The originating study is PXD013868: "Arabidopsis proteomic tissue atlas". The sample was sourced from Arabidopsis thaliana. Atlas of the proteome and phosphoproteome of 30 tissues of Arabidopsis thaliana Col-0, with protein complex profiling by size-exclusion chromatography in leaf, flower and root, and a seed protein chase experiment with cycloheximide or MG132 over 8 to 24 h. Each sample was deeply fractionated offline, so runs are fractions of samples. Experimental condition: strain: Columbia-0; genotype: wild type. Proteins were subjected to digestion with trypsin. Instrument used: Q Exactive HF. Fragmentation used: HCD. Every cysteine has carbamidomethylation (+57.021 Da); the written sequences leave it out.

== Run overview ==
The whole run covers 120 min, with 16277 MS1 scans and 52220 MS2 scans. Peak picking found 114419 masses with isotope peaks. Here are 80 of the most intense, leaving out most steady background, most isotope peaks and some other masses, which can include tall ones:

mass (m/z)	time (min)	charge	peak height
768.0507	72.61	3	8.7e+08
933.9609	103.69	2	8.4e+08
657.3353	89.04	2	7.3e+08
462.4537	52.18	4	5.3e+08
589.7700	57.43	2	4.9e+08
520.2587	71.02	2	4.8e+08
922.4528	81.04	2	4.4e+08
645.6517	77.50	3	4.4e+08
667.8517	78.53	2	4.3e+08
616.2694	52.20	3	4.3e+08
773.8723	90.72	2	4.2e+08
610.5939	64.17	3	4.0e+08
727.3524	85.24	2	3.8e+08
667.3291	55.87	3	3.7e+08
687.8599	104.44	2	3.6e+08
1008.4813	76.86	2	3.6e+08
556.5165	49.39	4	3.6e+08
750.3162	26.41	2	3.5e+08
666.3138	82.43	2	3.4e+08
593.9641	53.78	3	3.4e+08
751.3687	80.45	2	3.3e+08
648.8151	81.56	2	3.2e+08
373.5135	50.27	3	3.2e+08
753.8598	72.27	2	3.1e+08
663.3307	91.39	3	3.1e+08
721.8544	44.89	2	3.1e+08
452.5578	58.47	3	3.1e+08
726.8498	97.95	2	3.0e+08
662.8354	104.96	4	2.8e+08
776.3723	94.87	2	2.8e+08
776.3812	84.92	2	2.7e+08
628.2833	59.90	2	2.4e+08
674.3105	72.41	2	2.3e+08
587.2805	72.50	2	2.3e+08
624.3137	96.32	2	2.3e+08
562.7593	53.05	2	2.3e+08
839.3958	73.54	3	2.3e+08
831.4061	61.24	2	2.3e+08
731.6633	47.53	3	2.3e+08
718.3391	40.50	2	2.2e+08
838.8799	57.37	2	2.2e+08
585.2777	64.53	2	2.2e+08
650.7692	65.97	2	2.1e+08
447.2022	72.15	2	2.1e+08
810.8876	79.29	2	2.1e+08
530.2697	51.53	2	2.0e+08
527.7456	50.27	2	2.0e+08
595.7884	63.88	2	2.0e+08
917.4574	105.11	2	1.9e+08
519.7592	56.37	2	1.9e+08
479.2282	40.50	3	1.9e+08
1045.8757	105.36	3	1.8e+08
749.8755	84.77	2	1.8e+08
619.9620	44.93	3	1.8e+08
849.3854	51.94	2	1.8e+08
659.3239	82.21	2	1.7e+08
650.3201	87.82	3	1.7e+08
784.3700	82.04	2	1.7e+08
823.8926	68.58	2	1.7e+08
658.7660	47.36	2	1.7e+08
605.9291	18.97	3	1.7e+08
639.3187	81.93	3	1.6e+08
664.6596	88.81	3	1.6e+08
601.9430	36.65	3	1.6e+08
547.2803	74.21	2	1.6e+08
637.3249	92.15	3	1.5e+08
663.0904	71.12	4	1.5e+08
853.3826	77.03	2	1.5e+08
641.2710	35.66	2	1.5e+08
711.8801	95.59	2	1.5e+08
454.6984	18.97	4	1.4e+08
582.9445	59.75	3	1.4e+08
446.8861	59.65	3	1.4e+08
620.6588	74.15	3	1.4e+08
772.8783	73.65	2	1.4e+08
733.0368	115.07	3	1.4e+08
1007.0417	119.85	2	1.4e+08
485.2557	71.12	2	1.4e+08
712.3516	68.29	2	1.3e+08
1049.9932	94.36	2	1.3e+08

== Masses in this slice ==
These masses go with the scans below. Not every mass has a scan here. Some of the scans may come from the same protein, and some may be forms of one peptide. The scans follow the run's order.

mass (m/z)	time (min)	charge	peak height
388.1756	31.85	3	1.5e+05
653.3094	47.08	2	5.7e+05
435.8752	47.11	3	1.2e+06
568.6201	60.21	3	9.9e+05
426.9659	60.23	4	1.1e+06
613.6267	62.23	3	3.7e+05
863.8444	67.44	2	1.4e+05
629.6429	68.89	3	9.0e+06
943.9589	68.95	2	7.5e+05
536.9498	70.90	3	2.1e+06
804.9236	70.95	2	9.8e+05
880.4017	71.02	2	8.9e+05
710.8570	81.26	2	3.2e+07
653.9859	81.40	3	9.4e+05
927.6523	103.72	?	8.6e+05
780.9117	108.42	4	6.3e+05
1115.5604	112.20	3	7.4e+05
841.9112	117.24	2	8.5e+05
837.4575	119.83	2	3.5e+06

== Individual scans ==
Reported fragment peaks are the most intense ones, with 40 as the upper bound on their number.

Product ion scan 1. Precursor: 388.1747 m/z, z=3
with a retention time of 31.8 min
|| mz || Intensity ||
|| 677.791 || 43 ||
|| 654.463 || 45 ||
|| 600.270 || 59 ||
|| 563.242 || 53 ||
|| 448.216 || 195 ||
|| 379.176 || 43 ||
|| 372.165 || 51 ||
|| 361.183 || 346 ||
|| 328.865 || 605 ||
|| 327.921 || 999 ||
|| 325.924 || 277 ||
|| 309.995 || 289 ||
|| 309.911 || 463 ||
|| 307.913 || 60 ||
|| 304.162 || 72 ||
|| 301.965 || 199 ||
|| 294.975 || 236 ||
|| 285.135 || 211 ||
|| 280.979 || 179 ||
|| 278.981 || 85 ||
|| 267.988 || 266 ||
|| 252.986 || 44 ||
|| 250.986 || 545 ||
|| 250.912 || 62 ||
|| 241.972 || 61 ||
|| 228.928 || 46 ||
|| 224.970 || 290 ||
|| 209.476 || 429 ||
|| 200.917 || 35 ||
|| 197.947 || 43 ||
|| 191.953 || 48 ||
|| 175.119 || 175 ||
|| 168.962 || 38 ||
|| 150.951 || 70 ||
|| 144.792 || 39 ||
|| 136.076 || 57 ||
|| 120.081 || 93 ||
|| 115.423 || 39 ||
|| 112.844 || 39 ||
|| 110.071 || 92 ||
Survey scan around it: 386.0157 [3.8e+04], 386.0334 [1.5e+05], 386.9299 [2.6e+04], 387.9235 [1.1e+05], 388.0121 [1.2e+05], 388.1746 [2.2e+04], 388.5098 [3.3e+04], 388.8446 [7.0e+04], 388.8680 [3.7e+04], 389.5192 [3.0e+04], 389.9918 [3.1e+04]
Candidate: FHSLDDSGER, 99%
Annotated peaks: 361.183 y3, 285.135 b2, 448.216 y4, 175.119 y1, 120.081 immonium F, 110.071 immonium H, 304.162 y2, 563.242 y5, 372.165 b3

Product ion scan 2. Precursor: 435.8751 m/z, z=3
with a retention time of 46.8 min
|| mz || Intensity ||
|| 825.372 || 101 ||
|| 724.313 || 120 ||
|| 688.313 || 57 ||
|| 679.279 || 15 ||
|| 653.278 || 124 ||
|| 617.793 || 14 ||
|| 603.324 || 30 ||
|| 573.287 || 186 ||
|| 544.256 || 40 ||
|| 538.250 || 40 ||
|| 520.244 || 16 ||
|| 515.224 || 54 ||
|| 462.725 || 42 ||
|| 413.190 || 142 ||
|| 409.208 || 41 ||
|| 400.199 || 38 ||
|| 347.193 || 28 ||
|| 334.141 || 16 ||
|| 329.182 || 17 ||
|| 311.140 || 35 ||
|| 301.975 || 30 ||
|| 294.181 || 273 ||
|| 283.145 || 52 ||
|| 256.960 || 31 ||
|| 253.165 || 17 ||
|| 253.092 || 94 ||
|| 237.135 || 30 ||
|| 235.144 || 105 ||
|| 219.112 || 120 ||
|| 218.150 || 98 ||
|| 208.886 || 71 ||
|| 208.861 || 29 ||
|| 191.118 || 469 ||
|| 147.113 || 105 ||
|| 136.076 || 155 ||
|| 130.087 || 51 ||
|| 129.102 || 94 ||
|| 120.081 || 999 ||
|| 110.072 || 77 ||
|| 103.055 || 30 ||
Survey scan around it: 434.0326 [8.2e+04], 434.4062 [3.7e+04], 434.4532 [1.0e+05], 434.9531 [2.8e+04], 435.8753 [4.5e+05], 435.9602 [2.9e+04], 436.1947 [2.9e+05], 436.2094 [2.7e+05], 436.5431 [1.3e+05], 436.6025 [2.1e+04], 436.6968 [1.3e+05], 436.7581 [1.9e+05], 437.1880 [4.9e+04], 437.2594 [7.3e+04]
Candidate: AFYVHDPEEAK, 99%
Annotated peaks: 120.081 immonium F, 191.118 a2, 573.287 y5, 136.076 immonium Y, 413.190 y7 2+, 219.112 b2, 147.113 y1, 825.372 y7, 218.150 y2, 253.092 internal HD, 129.102 y1-H2O, 110.072 immonium H, 688.313 y6, 515.224 internal YVHD, 283.145 internal FY-CO, 130.087 y1-NH3, 462.725 y8 2+, 544.256 y9 2+, 400.199 internal YVH, 311.140 internal FY, 237.135 internal VH, 347.193 y3, 329.182 y3-H2O, 617.793 y10 2+

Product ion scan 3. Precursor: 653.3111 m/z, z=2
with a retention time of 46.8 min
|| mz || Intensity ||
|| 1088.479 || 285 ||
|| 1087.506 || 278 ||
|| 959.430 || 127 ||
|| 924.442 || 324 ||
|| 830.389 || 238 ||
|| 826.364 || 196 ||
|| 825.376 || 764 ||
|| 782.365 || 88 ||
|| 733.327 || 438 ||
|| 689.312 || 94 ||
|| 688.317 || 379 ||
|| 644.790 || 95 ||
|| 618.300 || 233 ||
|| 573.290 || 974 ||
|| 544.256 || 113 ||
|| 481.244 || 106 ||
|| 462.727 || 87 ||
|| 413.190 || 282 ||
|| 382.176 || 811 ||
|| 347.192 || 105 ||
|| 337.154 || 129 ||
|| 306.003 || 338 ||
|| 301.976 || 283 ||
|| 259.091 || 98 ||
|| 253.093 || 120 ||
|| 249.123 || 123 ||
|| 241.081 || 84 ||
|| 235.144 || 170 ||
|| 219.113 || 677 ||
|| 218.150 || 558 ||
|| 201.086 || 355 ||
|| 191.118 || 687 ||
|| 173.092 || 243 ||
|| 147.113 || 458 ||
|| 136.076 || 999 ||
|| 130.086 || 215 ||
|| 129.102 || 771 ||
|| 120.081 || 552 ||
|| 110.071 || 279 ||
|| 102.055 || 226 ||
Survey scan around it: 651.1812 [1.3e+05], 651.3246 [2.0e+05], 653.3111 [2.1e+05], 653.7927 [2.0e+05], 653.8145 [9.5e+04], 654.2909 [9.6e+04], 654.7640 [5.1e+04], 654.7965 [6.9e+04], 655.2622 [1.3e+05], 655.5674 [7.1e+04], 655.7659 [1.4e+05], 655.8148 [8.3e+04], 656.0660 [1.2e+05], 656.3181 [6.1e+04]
Same neutral mass as scan 2, in a different charge state and at about the same time. The peaks in common include scan 2's y2, y3, y5, y6, y7, y7 2+, y8 2+ and y9 2+.
Candidate: AFYVHDPEEAK, 99%
Annotated peaks: 136.076 immonium Y, 573.290 y5, 382.176 b3, 129.102 y1-H2O, 825.376 y7, 191.118 a2, 219.113 b2, 218.150 y2, 120.081 immonium F, 147.113 y1, 733.327 b6, 688.317 y6, 201.086 internal EA, 924.442 y8, 1088.479 b9, 413.190 y7 2+, 110.071 immonium H, 1087.506 y9, 173.092 internal EA-CO, 830.389 b7, 618.300 b5, 102.055 immonium E, 130.086 y1-NH3, 959.430 b8, 253.093 internal HD, 544.256 y9 2+, 481.244 b4, 347.192 y3, 259.091 internal EE, 644.790 precursor-NH3 2+, 462.727 y8 2+, 241.081 internal EE-H2O

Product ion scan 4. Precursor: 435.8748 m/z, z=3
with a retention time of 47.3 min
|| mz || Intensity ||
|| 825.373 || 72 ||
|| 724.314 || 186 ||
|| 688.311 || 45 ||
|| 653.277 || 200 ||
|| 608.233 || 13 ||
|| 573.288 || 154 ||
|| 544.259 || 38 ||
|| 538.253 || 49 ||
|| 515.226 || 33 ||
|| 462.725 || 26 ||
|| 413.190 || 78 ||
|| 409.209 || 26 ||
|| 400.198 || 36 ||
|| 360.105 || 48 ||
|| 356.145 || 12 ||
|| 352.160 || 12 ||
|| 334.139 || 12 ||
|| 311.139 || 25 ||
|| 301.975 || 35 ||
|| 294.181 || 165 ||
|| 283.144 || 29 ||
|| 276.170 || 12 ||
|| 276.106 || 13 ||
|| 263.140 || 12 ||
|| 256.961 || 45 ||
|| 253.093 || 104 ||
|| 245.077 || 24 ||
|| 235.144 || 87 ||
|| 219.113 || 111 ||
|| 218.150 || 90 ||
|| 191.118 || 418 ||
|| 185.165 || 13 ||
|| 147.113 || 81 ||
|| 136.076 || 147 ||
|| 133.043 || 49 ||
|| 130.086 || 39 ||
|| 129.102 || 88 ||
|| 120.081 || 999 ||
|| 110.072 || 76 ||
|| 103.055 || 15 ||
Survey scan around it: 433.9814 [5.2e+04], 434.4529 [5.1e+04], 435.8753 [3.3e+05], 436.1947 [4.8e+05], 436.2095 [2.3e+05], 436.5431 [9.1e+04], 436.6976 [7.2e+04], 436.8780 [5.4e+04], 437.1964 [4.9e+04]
The same precursor as scan 2. Shared peaks include that scan's y1, y2, y5, y6, y7, y7 2+, y8 2+ and y9 2+.
Candidate: AFYVHDPEEAK, 99%
Annotated peaks: 120.081 immonium F, 191.118 a2, 573.288 y5, 136.076 immonium Y, 219.113 b2, 253.093 internal HD, 218.150 y2, 129.102 y1-H2O, 235.144 internal YV-CO, 147.113 y1, 413.190 y7 2+, 110.072 immonium H, 825.373 y7, 688.311 y6, 130.086 y1-NH3, 544.259 y9 2+, 400.198 internal YVH, 515.226 internal YVHD, 283.144 internal FY-CO, 462.725 y8 2+, 311.139 internal FY, 352.160 internal VHD, 356.145 internal PEE, 263.140 internal YV

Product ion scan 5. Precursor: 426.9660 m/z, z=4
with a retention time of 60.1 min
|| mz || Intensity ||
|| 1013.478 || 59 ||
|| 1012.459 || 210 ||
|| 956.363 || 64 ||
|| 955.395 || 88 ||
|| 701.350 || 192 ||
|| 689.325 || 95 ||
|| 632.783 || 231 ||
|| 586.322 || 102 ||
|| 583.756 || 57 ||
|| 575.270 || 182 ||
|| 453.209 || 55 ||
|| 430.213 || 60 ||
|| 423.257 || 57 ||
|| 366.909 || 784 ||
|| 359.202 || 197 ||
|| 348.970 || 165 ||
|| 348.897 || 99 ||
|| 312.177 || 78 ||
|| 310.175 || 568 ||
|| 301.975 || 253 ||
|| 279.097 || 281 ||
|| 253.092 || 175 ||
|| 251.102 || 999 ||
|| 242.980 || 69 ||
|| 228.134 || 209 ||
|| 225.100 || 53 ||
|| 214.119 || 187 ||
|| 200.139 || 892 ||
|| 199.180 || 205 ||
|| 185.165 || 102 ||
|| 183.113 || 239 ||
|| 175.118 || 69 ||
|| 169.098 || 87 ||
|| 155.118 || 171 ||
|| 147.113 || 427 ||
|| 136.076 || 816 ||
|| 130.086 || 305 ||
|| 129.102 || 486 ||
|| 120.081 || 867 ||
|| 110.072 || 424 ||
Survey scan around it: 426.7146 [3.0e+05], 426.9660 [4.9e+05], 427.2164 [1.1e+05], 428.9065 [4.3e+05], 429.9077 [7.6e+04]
Candidate: VNLLDHSSHDYIYK with an M+1 precursor, 99%
Annotated peaks: 136.076 immonium Y, 310.175 y2, 129.102 y1-H2O, 147.113 y1, 110.072 immonium H, 130.086 y1-NH3, 632.783 y10 2+, 701.350 y5, 214.119 b2, 575.270 y9 2+, 586.322 y4, 689.325 y11 2+, 423.257 y3, 453.209 internal LDHS

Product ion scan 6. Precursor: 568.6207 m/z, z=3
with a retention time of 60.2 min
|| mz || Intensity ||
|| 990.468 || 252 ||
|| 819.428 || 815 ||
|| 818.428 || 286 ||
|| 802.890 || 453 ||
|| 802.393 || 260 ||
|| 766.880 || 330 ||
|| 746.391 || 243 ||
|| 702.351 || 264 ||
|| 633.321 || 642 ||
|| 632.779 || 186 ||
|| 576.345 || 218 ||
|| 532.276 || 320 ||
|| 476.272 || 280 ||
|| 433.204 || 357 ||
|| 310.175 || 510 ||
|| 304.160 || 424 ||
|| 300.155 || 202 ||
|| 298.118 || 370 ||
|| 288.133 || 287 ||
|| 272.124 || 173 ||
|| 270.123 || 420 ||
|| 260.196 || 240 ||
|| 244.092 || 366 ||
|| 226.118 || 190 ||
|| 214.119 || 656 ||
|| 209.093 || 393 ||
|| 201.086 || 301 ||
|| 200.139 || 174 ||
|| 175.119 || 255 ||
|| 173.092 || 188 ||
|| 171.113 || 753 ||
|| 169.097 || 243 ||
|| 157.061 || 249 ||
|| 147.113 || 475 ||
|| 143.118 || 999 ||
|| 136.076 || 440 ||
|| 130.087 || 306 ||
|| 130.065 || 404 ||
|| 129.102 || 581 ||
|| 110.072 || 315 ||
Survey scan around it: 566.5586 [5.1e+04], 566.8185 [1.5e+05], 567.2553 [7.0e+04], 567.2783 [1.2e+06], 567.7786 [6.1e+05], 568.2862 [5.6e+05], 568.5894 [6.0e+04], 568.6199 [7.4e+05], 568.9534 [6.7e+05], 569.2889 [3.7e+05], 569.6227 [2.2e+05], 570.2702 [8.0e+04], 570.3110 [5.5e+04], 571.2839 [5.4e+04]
Candidate: VAEAVDKDELTVEER with an M+1 precursor, 90%
Annotated peaks: 143.118 a2, 171.113 b2, 633.321 y5, 802.890 y14 2+ isotope, 304.160 y2, 433.204 y3, 766.880 y13 2+, 532.276 y4, 702.351 y12 2+, 802.393 y14 2+, 175.119 y1, 990.468 y8, 746.391 y6, 300.155 b3, 272.124 internal AEA

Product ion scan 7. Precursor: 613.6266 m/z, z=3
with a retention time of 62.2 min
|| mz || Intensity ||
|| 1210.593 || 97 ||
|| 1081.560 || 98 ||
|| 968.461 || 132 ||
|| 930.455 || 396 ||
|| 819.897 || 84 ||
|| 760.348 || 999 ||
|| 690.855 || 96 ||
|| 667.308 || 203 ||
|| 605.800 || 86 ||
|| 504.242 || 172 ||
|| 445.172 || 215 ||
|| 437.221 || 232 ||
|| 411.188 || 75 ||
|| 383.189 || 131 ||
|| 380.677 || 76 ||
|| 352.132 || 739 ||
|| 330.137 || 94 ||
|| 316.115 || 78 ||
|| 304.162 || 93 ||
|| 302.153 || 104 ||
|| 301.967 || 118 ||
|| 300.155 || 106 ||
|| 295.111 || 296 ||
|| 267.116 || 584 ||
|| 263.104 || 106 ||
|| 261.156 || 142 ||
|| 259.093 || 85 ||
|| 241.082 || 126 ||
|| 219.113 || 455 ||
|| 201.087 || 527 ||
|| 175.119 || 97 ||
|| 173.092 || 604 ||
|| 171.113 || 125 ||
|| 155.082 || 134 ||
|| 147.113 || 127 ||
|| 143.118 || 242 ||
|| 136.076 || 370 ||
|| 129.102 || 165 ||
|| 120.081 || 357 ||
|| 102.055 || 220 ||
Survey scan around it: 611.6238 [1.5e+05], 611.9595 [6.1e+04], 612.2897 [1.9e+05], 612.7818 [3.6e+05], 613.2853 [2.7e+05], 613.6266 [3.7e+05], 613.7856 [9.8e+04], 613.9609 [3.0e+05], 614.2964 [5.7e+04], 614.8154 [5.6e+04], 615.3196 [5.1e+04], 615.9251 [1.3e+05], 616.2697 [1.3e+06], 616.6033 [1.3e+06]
Candidate: AEEEGIEIDESKFTNK, 90%
Annotated peaks: 173.092 a2, 201.087 b2, 120.081 immonium F, 102.055 immonium E, 129.102 y1-H2O, 261.156 y2, 968.461 y8, 147.113 y1, 300.155 internal EGI, 1081.560 y9, 1210.593 y10, 690.855 y12 2+, 605.800 y10 2+, 819.897 y14 2+, 316.115 internal EEG

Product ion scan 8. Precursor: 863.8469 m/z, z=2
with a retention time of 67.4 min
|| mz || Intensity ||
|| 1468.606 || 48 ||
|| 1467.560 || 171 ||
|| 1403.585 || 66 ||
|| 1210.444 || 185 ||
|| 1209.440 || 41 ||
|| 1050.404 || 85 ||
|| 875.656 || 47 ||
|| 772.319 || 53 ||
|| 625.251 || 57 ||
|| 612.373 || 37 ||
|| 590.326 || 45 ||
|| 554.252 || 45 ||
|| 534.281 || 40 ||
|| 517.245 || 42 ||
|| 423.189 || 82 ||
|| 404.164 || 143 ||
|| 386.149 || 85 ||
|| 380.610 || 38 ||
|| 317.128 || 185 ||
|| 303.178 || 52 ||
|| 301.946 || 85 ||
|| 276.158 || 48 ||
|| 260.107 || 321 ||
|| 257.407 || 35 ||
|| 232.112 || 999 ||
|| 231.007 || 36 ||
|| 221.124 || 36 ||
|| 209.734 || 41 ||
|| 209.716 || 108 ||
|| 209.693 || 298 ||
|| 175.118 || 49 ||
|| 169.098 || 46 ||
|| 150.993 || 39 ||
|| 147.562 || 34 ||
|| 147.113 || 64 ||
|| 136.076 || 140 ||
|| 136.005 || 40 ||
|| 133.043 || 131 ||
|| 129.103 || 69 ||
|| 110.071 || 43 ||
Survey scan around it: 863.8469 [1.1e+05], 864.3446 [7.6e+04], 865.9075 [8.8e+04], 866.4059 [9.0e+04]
Candidate: CVGSLCYDFSN[Deamidated]M[Oxidation]EK, 98%
Annotated peaks: 232.112 a2, 260.107 b2, 317.128 b3, 1210.444 y9, 404.164 b4, 136.076 immonium Y, 133.043 a1, 1050.404 y8, 386.149 b4-H2O, 423.189 y3, 129.103 y1-H2O, 1403.585 y12-CH4SO, 147.113 y1, 625.251 y5, 772.319 y6, 276.158 y2, 517.245 b5

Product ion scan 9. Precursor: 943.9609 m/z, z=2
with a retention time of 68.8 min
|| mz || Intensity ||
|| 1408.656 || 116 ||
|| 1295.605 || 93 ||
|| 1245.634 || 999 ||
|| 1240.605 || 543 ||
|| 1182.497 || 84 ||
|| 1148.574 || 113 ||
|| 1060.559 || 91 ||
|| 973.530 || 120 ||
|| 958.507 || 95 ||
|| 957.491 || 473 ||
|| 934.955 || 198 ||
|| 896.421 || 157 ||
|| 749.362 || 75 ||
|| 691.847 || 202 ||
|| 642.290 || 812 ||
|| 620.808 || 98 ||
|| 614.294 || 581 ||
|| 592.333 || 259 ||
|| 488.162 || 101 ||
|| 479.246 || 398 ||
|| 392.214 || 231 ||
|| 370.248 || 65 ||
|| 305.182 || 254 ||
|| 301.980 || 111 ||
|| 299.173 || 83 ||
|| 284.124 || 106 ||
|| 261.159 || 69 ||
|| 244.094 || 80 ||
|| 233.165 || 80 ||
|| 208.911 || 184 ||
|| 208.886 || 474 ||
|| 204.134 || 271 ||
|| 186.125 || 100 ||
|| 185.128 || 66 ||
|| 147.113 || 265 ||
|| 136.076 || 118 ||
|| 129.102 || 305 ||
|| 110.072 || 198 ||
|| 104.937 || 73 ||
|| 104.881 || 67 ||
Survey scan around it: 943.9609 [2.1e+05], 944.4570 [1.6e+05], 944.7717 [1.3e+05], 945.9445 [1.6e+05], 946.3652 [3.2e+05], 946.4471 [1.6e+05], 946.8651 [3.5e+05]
Candidate: FLEDHPGGDDVLLSSTGK, 99%
Annotated peaks: 1245.634 y13, 642.290 b5, 614.294 a5, 479.246 y5, 129.102 y1-H2O, 204.134 y2, 147.113 y1, 592.333 y6, 305.182 y3, 392.214 y4, 691.847 y14 2+, 934.955 precursor-H2O 2+, 110.072 immonium H, 1408.656 b13, 1148.574 y12, 186.125 y2-H2O, 1295.605 b12, 1182.497 b11, 233.165 a2, 749.362 y15 2+, 261.159 b2

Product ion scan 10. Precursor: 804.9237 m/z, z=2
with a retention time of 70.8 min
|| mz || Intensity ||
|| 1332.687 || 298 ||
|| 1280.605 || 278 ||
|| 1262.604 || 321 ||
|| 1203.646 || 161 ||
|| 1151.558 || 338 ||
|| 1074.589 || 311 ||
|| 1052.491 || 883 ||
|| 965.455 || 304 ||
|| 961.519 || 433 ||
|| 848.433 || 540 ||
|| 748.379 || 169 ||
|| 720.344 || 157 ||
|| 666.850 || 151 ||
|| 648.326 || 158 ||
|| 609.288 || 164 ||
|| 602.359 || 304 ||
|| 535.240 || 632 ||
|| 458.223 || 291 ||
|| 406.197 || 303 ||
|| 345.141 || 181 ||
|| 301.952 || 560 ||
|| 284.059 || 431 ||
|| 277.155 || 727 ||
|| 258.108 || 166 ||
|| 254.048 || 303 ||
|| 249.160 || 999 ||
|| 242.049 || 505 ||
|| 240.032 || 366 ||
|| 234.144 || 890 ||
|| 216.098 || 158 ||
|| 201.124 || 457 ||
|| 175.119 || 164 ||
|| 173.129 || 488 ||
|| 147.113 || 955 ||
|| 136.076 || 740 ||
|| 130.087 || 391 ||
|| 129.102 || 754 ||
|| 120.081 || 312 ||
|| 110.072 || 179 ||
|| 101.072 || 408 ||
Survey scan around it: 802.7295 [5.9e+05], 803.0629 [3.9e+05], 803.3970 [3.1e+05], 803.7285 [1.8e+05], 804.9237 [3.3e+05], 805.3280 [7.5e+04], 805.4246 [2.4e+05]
Candidate: LYEELLKEDEISK, 99%
Annotated peaks: 249.160 a2, 147.113 y1, 234.144 y2, 129.102 y1-H2O, 136.076 immonium Y, 277.155 b2, 535.240 b4, 848.433 y7, 173.129 internal IS-CO, 201.124 internal IS, 961.519 y8, 130.087 y1-NH3, 1262.604 b10, 1074.589 y9, 406.197 b3, 1332.687 y11, 748.379 y12 2+, 1203.646 y10, 648.326 b5, 720.344 y6, 666.850 y11 2+

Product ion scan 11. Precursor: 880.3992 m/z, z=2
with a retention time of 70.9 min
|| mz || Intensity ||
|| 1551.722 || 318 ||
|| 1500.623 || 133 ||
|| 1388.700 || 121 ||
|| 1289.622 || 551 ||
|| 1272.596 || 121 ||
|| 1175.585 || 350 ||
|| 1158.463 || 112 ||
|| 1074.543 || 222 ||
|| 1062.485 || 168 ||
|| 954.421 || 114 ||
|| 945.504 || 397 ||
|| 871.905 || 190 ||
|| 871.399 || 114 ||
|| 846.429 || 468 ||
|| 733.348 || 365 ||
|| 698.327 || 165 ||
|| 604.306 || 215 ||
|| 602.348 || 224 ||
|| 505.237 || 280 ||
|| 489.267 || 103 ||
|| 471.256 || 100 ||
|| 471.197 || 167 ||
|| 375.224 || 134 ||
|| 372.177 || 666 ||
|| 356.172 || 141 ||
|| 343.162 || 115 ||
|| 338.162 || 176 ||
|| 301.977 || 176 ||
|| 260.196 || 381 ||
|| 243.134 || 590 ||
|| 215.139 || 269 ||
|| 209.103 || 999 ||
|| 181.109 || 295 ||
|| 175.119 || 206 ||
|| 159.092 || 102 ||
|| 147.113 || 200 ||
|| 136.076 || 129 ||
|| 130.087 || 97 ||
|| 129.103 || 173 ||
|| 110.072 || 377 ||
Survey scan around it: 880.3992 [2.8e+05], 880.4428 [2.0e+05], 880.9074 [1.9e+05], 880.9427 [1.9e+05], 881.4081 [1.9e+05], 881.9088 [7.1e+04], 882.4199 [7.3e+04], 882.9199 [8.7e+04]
Candidate: HAFDNLCNADLNDLK, 90%
Annotated peaks: 209.103 b2, 1289.622 y11, 260.196 y2, 110.072 immonium H, 1175.585 y10, 1551.722 y13, 181.109 a2, 602.348 y5, 147.113 y1, 871.905 precursor-NH3 2+, 338.162 b3-H2O, 129.103 y1-H2O, 1062.485 y9, 471.197 b4, 698.327 b6, 356.172 b3, 375.224 y3, 1500.623 b13, 1272.596 y11-NH3, 343.162 internal DNL, 871.399 precursor-H2O 2+, 1158.463 b10, 489.267 y4, 471.256 y4-H2O, 130.087 y1-NH3

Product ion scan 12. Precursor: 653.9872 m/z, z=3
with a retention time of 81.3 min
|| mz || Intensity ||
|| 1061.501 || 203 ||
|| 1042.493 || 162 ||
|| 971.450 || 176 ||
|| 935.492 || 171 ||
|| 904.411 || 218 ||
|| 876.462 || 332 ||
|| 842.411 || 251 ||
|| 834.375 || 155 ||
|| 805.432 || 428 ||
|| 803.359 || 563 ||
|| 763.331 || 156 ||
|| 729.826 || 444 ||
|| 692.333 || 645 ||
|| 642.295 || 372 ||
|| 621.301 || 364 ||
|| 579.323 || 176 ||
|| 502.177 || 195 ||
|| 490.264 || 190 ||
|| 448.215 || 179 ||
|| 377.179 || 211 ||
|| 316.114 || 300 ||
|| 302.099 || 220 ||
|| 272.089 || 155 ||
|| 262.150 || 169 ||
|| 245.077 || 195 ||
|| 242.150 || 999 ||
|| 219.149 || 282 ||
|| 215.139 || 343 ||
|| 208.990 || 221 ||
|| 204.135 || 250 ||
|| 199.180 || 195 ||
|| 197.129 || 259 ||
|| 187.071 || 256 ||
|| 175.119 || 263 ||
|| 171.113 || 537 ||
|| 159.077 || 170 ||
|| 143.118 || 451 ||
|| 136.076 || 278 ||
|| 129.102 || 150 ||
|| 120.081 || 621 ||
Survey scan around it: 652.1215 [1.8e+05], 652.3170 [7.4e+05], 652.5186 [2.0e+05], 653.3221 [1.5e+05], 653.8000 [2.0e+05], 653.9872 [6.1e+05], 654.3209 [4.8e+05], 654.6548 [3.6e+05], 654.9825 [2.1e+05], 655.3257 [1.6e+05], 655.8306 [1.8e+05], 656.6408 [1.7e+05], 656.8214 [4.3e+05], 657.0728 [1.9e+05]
Candidate: GLALFGETEAESLGHGESR, 99%
Annotated peaks: 242.150 b3, 120.081 immonium F, 803.359 y15 2+, 171.113 b2, 143.118 a2, 729.826 y14 2+, 642.295 y6, 175.119 y1, 187.071 internal GE, 842.411 y8, 448.215 y4, 971.450 y9, 159.077 internal GE-CO, 262.150 y2, 1042.493 y10

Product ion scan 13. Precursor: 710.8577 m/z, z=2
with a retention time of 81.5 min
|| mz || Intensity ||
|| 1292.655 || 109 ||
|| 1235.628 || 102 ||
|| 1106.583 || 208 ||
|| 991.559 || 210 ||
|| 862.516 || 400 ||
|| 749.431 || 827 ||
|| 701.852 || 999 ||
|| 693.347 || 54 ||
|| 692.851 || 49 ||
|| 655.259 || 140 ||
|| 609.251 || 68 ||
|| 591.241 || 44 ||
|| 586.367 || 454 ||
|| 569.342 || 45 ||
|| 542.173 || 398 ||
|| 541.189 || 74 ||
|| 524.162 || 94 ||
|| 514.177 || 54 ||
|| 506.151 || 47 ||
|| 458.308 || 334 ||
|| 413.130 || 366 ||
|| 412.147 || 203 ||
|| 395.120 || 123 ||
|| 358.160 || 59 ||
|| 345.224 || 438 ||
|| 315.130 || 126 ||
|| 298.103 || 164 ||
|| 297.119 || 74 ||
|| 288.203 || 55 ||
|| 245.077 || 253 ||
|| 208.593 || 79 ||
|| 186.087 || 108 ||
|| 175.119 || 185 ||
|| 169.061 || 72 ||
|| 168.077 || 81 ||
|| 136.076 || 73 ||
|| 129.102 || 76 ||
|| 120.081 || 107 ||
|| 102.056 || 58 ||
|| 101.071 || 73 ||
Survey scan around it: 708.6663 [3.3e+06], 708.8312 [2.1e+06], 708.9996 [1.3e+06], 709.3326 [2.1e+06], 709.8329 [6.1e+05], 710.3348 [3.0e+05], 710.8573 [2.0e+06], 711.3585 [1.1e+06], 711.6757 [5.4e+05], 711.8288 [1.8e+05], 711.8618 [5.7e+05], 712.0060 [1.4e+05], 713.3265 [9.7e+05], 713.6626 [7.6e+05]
Candidate: QGEDELYQLGIR, 99%
Annotated peaks: 701.852 precursor-H2O 2+, 749.431 y6, 586.367 y5, 345.224 y3, 862.516 y7, 542.173 b5-NH3, 413.130 b4-NH3, 458.308 y4, 245.077 internal ED, 991.559 y8, 1106.583 y9, 412.147 b4-H2O, 175.119 y1, 298.103 b3-NH3, 655.259 b6-NH3, 315.130 b3, 1292.655 y11, 186.087 b2, 1235.628 y10, 168.077 b2-H2O, 297.119 b3-H2O, 541.189 b5-H2O, 101.071 a1, 136.076 immonium Y, 169.061 b2-NH3, 358.160 internal DEL, 102.056 immonium E, 288.203 y2, 569.342 y5-NH3

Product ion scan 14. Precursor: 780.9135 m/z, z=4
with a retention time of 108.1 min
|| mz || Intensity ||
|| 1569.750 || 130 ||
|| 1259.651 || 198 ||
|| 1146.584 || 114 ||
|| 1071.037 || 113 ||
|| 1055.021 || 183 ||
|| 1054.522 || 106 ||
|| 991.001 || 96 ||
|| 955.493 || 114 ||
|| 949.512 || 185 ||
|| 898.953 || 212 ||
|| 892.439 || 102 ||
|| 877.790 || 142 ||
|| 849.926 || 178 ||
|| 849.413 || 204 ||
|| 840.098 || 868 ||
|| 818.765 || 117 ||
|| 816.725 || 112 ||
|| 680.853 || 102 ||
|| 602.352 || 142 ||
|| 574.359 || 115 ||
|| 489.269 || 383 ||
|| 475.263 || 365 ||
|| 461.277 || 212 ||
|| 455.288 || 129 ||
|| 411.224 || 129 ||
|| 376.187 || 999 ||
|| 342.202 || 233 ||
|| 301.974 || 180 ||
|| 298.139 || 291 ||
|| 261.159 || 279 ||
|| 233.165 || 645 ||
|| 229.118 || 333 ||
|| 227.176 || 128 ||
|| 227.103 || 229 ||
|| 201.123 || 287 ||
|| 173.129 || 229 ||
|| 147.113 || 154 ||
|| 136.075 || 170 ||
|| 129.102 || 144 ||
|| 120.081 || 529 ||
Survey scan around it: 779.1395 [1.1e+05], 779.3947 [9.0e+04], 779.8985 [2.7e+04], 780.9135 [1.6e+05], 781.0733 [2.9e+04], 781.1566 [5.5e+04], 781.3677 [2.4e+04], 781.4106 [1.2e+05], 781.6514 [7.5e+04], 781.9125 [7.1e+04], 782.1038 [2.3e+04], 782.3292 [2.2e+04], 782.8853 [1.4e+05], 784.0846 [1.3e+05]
Candidate: LFDLLPEAIQEQLM[Oxidation]LERDPHGNVQVAK with an M+1 precursor, 90%
Annotated peaks: 376.187 b3, 840.098 y22 3+, 233.165 a2, 120.081 immonium F, 489.269 b4, 475.263 y9 2+, 229.118 internal DL, 298.139 internal PEA, 201.123 y2-NH3, 261.159 b2, 342.202 internal DLL, 227.103 internal PE, 461.277 a4, 1259.651 y22 2+, 949.512 y9, 1055.021 y18 2+ isotope, 147.113 y1, 129.102 y1-H2O, 877.790 y23 3+, 602.352 b5, 411.224 internal LPEA, 227.176 internal LL, 574.359 a5, 1146.584 y20 2+, 1054.522 y18 2+, 892.439 b23 3+

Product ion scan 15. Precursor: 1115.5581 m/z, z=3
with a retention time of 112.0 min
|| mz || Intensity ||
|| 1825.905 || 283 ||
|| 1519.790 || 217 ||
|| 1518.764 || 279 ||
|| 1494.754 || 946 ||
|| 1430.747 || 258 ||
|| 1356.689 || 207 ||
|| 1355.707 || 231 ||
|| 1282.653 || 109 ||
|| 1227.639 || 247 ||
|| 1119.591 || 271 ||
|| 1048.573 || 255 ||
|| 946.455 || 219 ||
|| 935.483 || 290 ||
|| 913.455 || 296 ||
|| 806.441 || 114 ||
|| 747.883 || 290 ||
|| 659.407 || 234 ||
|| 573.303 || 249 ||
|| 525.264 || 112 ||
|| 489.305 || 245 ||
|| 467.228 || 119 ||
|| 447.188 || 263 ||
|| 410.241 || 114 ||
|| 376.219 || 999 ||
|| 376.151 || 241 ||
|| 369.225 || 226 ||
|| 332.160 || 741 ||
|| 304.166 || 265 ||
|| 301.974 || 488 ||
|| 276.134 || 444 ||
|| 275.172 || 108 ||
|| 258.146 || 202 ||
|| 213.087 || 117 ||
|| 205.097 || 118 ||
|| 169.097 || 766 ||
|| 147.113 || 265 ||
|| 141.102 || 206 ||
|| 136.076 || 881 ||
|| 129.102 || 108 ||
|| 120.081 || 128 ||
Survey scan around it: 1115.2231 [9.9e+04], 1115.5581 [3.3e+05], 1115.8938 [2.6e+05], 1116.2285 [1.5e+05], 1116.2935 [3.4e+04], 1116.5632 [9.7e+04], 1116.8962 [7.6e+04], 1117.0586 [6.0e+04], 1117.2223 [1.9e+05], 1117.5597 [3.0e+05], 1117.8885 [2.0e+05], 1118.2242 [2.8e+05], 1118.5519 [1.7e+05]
Candidate: GFAIGNGLTDPALQYPAYPDYALEM[Oxidation]GLITQK with an M+1 precursor, 99%
Annotated peaks: 376.219 y3, 1494.754 y13, 136.076 immonium Y, 169.097 internal PA, 332.160 internal YPA, 276.134 b3, 913.455 y16 2+, 747.883 y13 2+, 935.483 y8, 1825.905 y16, 1518.764 b15, 1119.591 y10, 147.113 y1, 447.188 internal AYPD, 1430.747 y13-CH4SO, 1048.573 y9, 573.303 internal PALQY, 1227.639 b13, 489.305 y4, 376.151 internal YPD, 659.407 y6, 1355.707 b14, 946.455 b10, 141.102 internal PA-CO, 258.146 y2-NH3, 120.081 immonium F, 205.097 b2, 213.087 internal DP, 410.241 internal PALQ, 806.441 y7, 1282.653 y11, 275.172 y2, 129.102 y1-H2O

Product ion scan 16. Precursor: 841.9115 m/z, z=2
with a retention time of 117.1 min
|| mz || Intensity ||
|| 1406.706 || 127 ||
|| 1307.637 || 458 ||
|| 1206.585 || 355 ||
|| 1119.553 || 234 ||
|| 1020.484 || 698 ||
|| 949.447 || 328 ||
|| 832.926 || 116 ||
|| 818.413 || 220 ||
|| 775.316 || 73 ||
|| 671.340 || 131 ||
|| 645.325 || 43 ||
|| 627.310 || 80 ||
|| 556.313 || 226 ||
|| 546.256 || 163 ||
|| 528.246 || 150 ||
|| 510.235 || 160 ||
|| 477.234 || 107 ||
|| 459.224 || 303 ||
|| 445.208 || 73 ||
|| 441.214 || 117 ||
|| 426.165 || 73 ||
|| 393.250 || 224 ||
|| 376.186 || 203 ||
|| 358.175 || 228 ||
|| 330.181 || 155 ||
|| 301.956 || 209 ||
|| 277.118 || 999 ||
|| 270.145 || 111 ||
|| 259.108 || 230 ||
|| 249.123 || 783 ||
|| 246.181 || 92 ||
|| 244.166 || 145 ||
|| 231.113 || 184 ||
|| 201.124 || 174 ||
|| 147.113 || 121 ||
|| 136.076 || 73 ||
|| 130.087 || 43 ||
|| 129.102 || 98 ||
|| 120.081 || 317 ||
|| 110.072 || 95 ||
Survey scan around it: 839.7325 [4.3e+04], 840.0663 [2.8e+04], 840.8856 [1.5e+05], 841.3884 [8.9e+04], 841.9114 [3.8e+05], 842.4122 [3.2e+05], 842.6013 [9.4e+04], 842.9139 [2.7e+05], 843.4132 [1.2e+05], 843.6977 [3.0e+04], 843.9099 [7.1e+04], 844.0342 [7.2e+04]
Candidate: EFVTSVAMFDYFVK, 99%
Annotated peaks: 277.118 b2, 249.123 a2, 1020.484 y8, 1307.637 y11, 1206.585 y10, 949.447 y7, 120.081 immonium F, 459.224 b4-H2O, 1119.553 y9, 259.108 b2-H2O, 358.175 b3-H2O, 556.313 y4, 393.250 y3, 818.413 y6, 376.186 b3, 201.124 internal VT, 546.256 b5-H2O, 671.340 y5, 1406.706 y12, 147.113 y1, 477.234 b4, 129.102 y1-H2O, 246.181 y2, 136.076 immonium Y, 426.165 internal FDY, 130.087 y1-NH3, 645.325 b6-H2O

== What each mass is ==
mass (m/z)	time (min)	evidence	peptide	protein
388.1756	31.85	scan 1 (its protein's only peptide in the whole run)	FHSLDDSGER	Uncharacterized protein (A0A5S9Y5U4) (rests on one peptide)
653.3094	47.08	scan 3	AFYVHDPEEAK	TOM20-2
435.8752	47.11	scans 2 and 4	AFYVHDPEEAK	TOM20-2
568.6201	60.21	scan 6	VAEAVDKDELTVEER with an M+1 precursor	GRF4
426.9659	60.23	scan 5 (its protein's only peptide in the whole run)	VNLLDHSSHDYIYK with an M+1 precursor	OFUT35 (rests on one peptide)
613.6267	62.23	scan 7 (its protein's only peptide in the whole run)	AEEEGIEIDESKFTNK	EM1 (rests on one peptide)
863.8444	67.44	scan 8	CVGSLCYDFSN[Deamidated]M[Oxidation]EK	SCPL49
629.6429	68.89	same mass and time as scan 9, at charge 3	FLEDHPGGDDVLLSSTGK	CYTB5-B
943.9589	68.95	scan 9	FLEDHPGGDDVLLSSTGK	CYTB5-B
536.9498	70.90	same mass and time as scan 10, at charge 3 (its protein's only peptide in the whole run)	LYEELLKEDEISK	ALKBH10B (rests on one peptide)
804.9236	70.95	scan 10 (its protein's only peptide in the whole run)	LYEELLKEDEISK	ALKBH10B (rests on one peptide)
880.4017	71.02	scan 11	HAFDNLCNADLNDLK	Multiple inositol polyphosphate phosphatase 1 (A0A7G2DS08)
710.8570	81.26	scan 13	QGEDELYQLGIR	Multiple inositol polyphosphate phosphatase 1 (A0A7G2DS08)
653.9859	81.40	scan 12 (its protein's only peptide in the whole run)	GLALFGETEAESLGHGESR	At3g45870 (rests on one peptide)
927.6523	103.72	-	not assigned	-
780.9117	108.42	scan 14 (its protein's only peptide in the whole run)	LFDLLPEAIQEQLM[Oxidation]LERDPHGNVQVAK with an M+1 precursor	PFP-BETA1 (rests on one peptide)
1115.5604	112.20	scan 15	GFAIGNGLTDPALQYPAYPDYALEM[Oxidation]GLITQK with an M+1 precursor	SCPL49
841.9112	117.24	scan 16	EFVTSVAMFDYFVK	EMB514
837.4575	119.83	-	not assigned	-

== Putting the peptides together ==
- Scans 8 and 15: 2 peptides of Serine carboxypeptidase-like 49 (SCPL49, P32826). These scans cover residues 258-288 and 345-358 of its 516 residues.
- Scans 11 and 13: 2 peptides of Multiple inositol polyphosphate phosphatase 1 (AT9943_LOCUS815, A0A7G2DS08). These scans cover residues 126-137 and 449-463 of its 487 residues.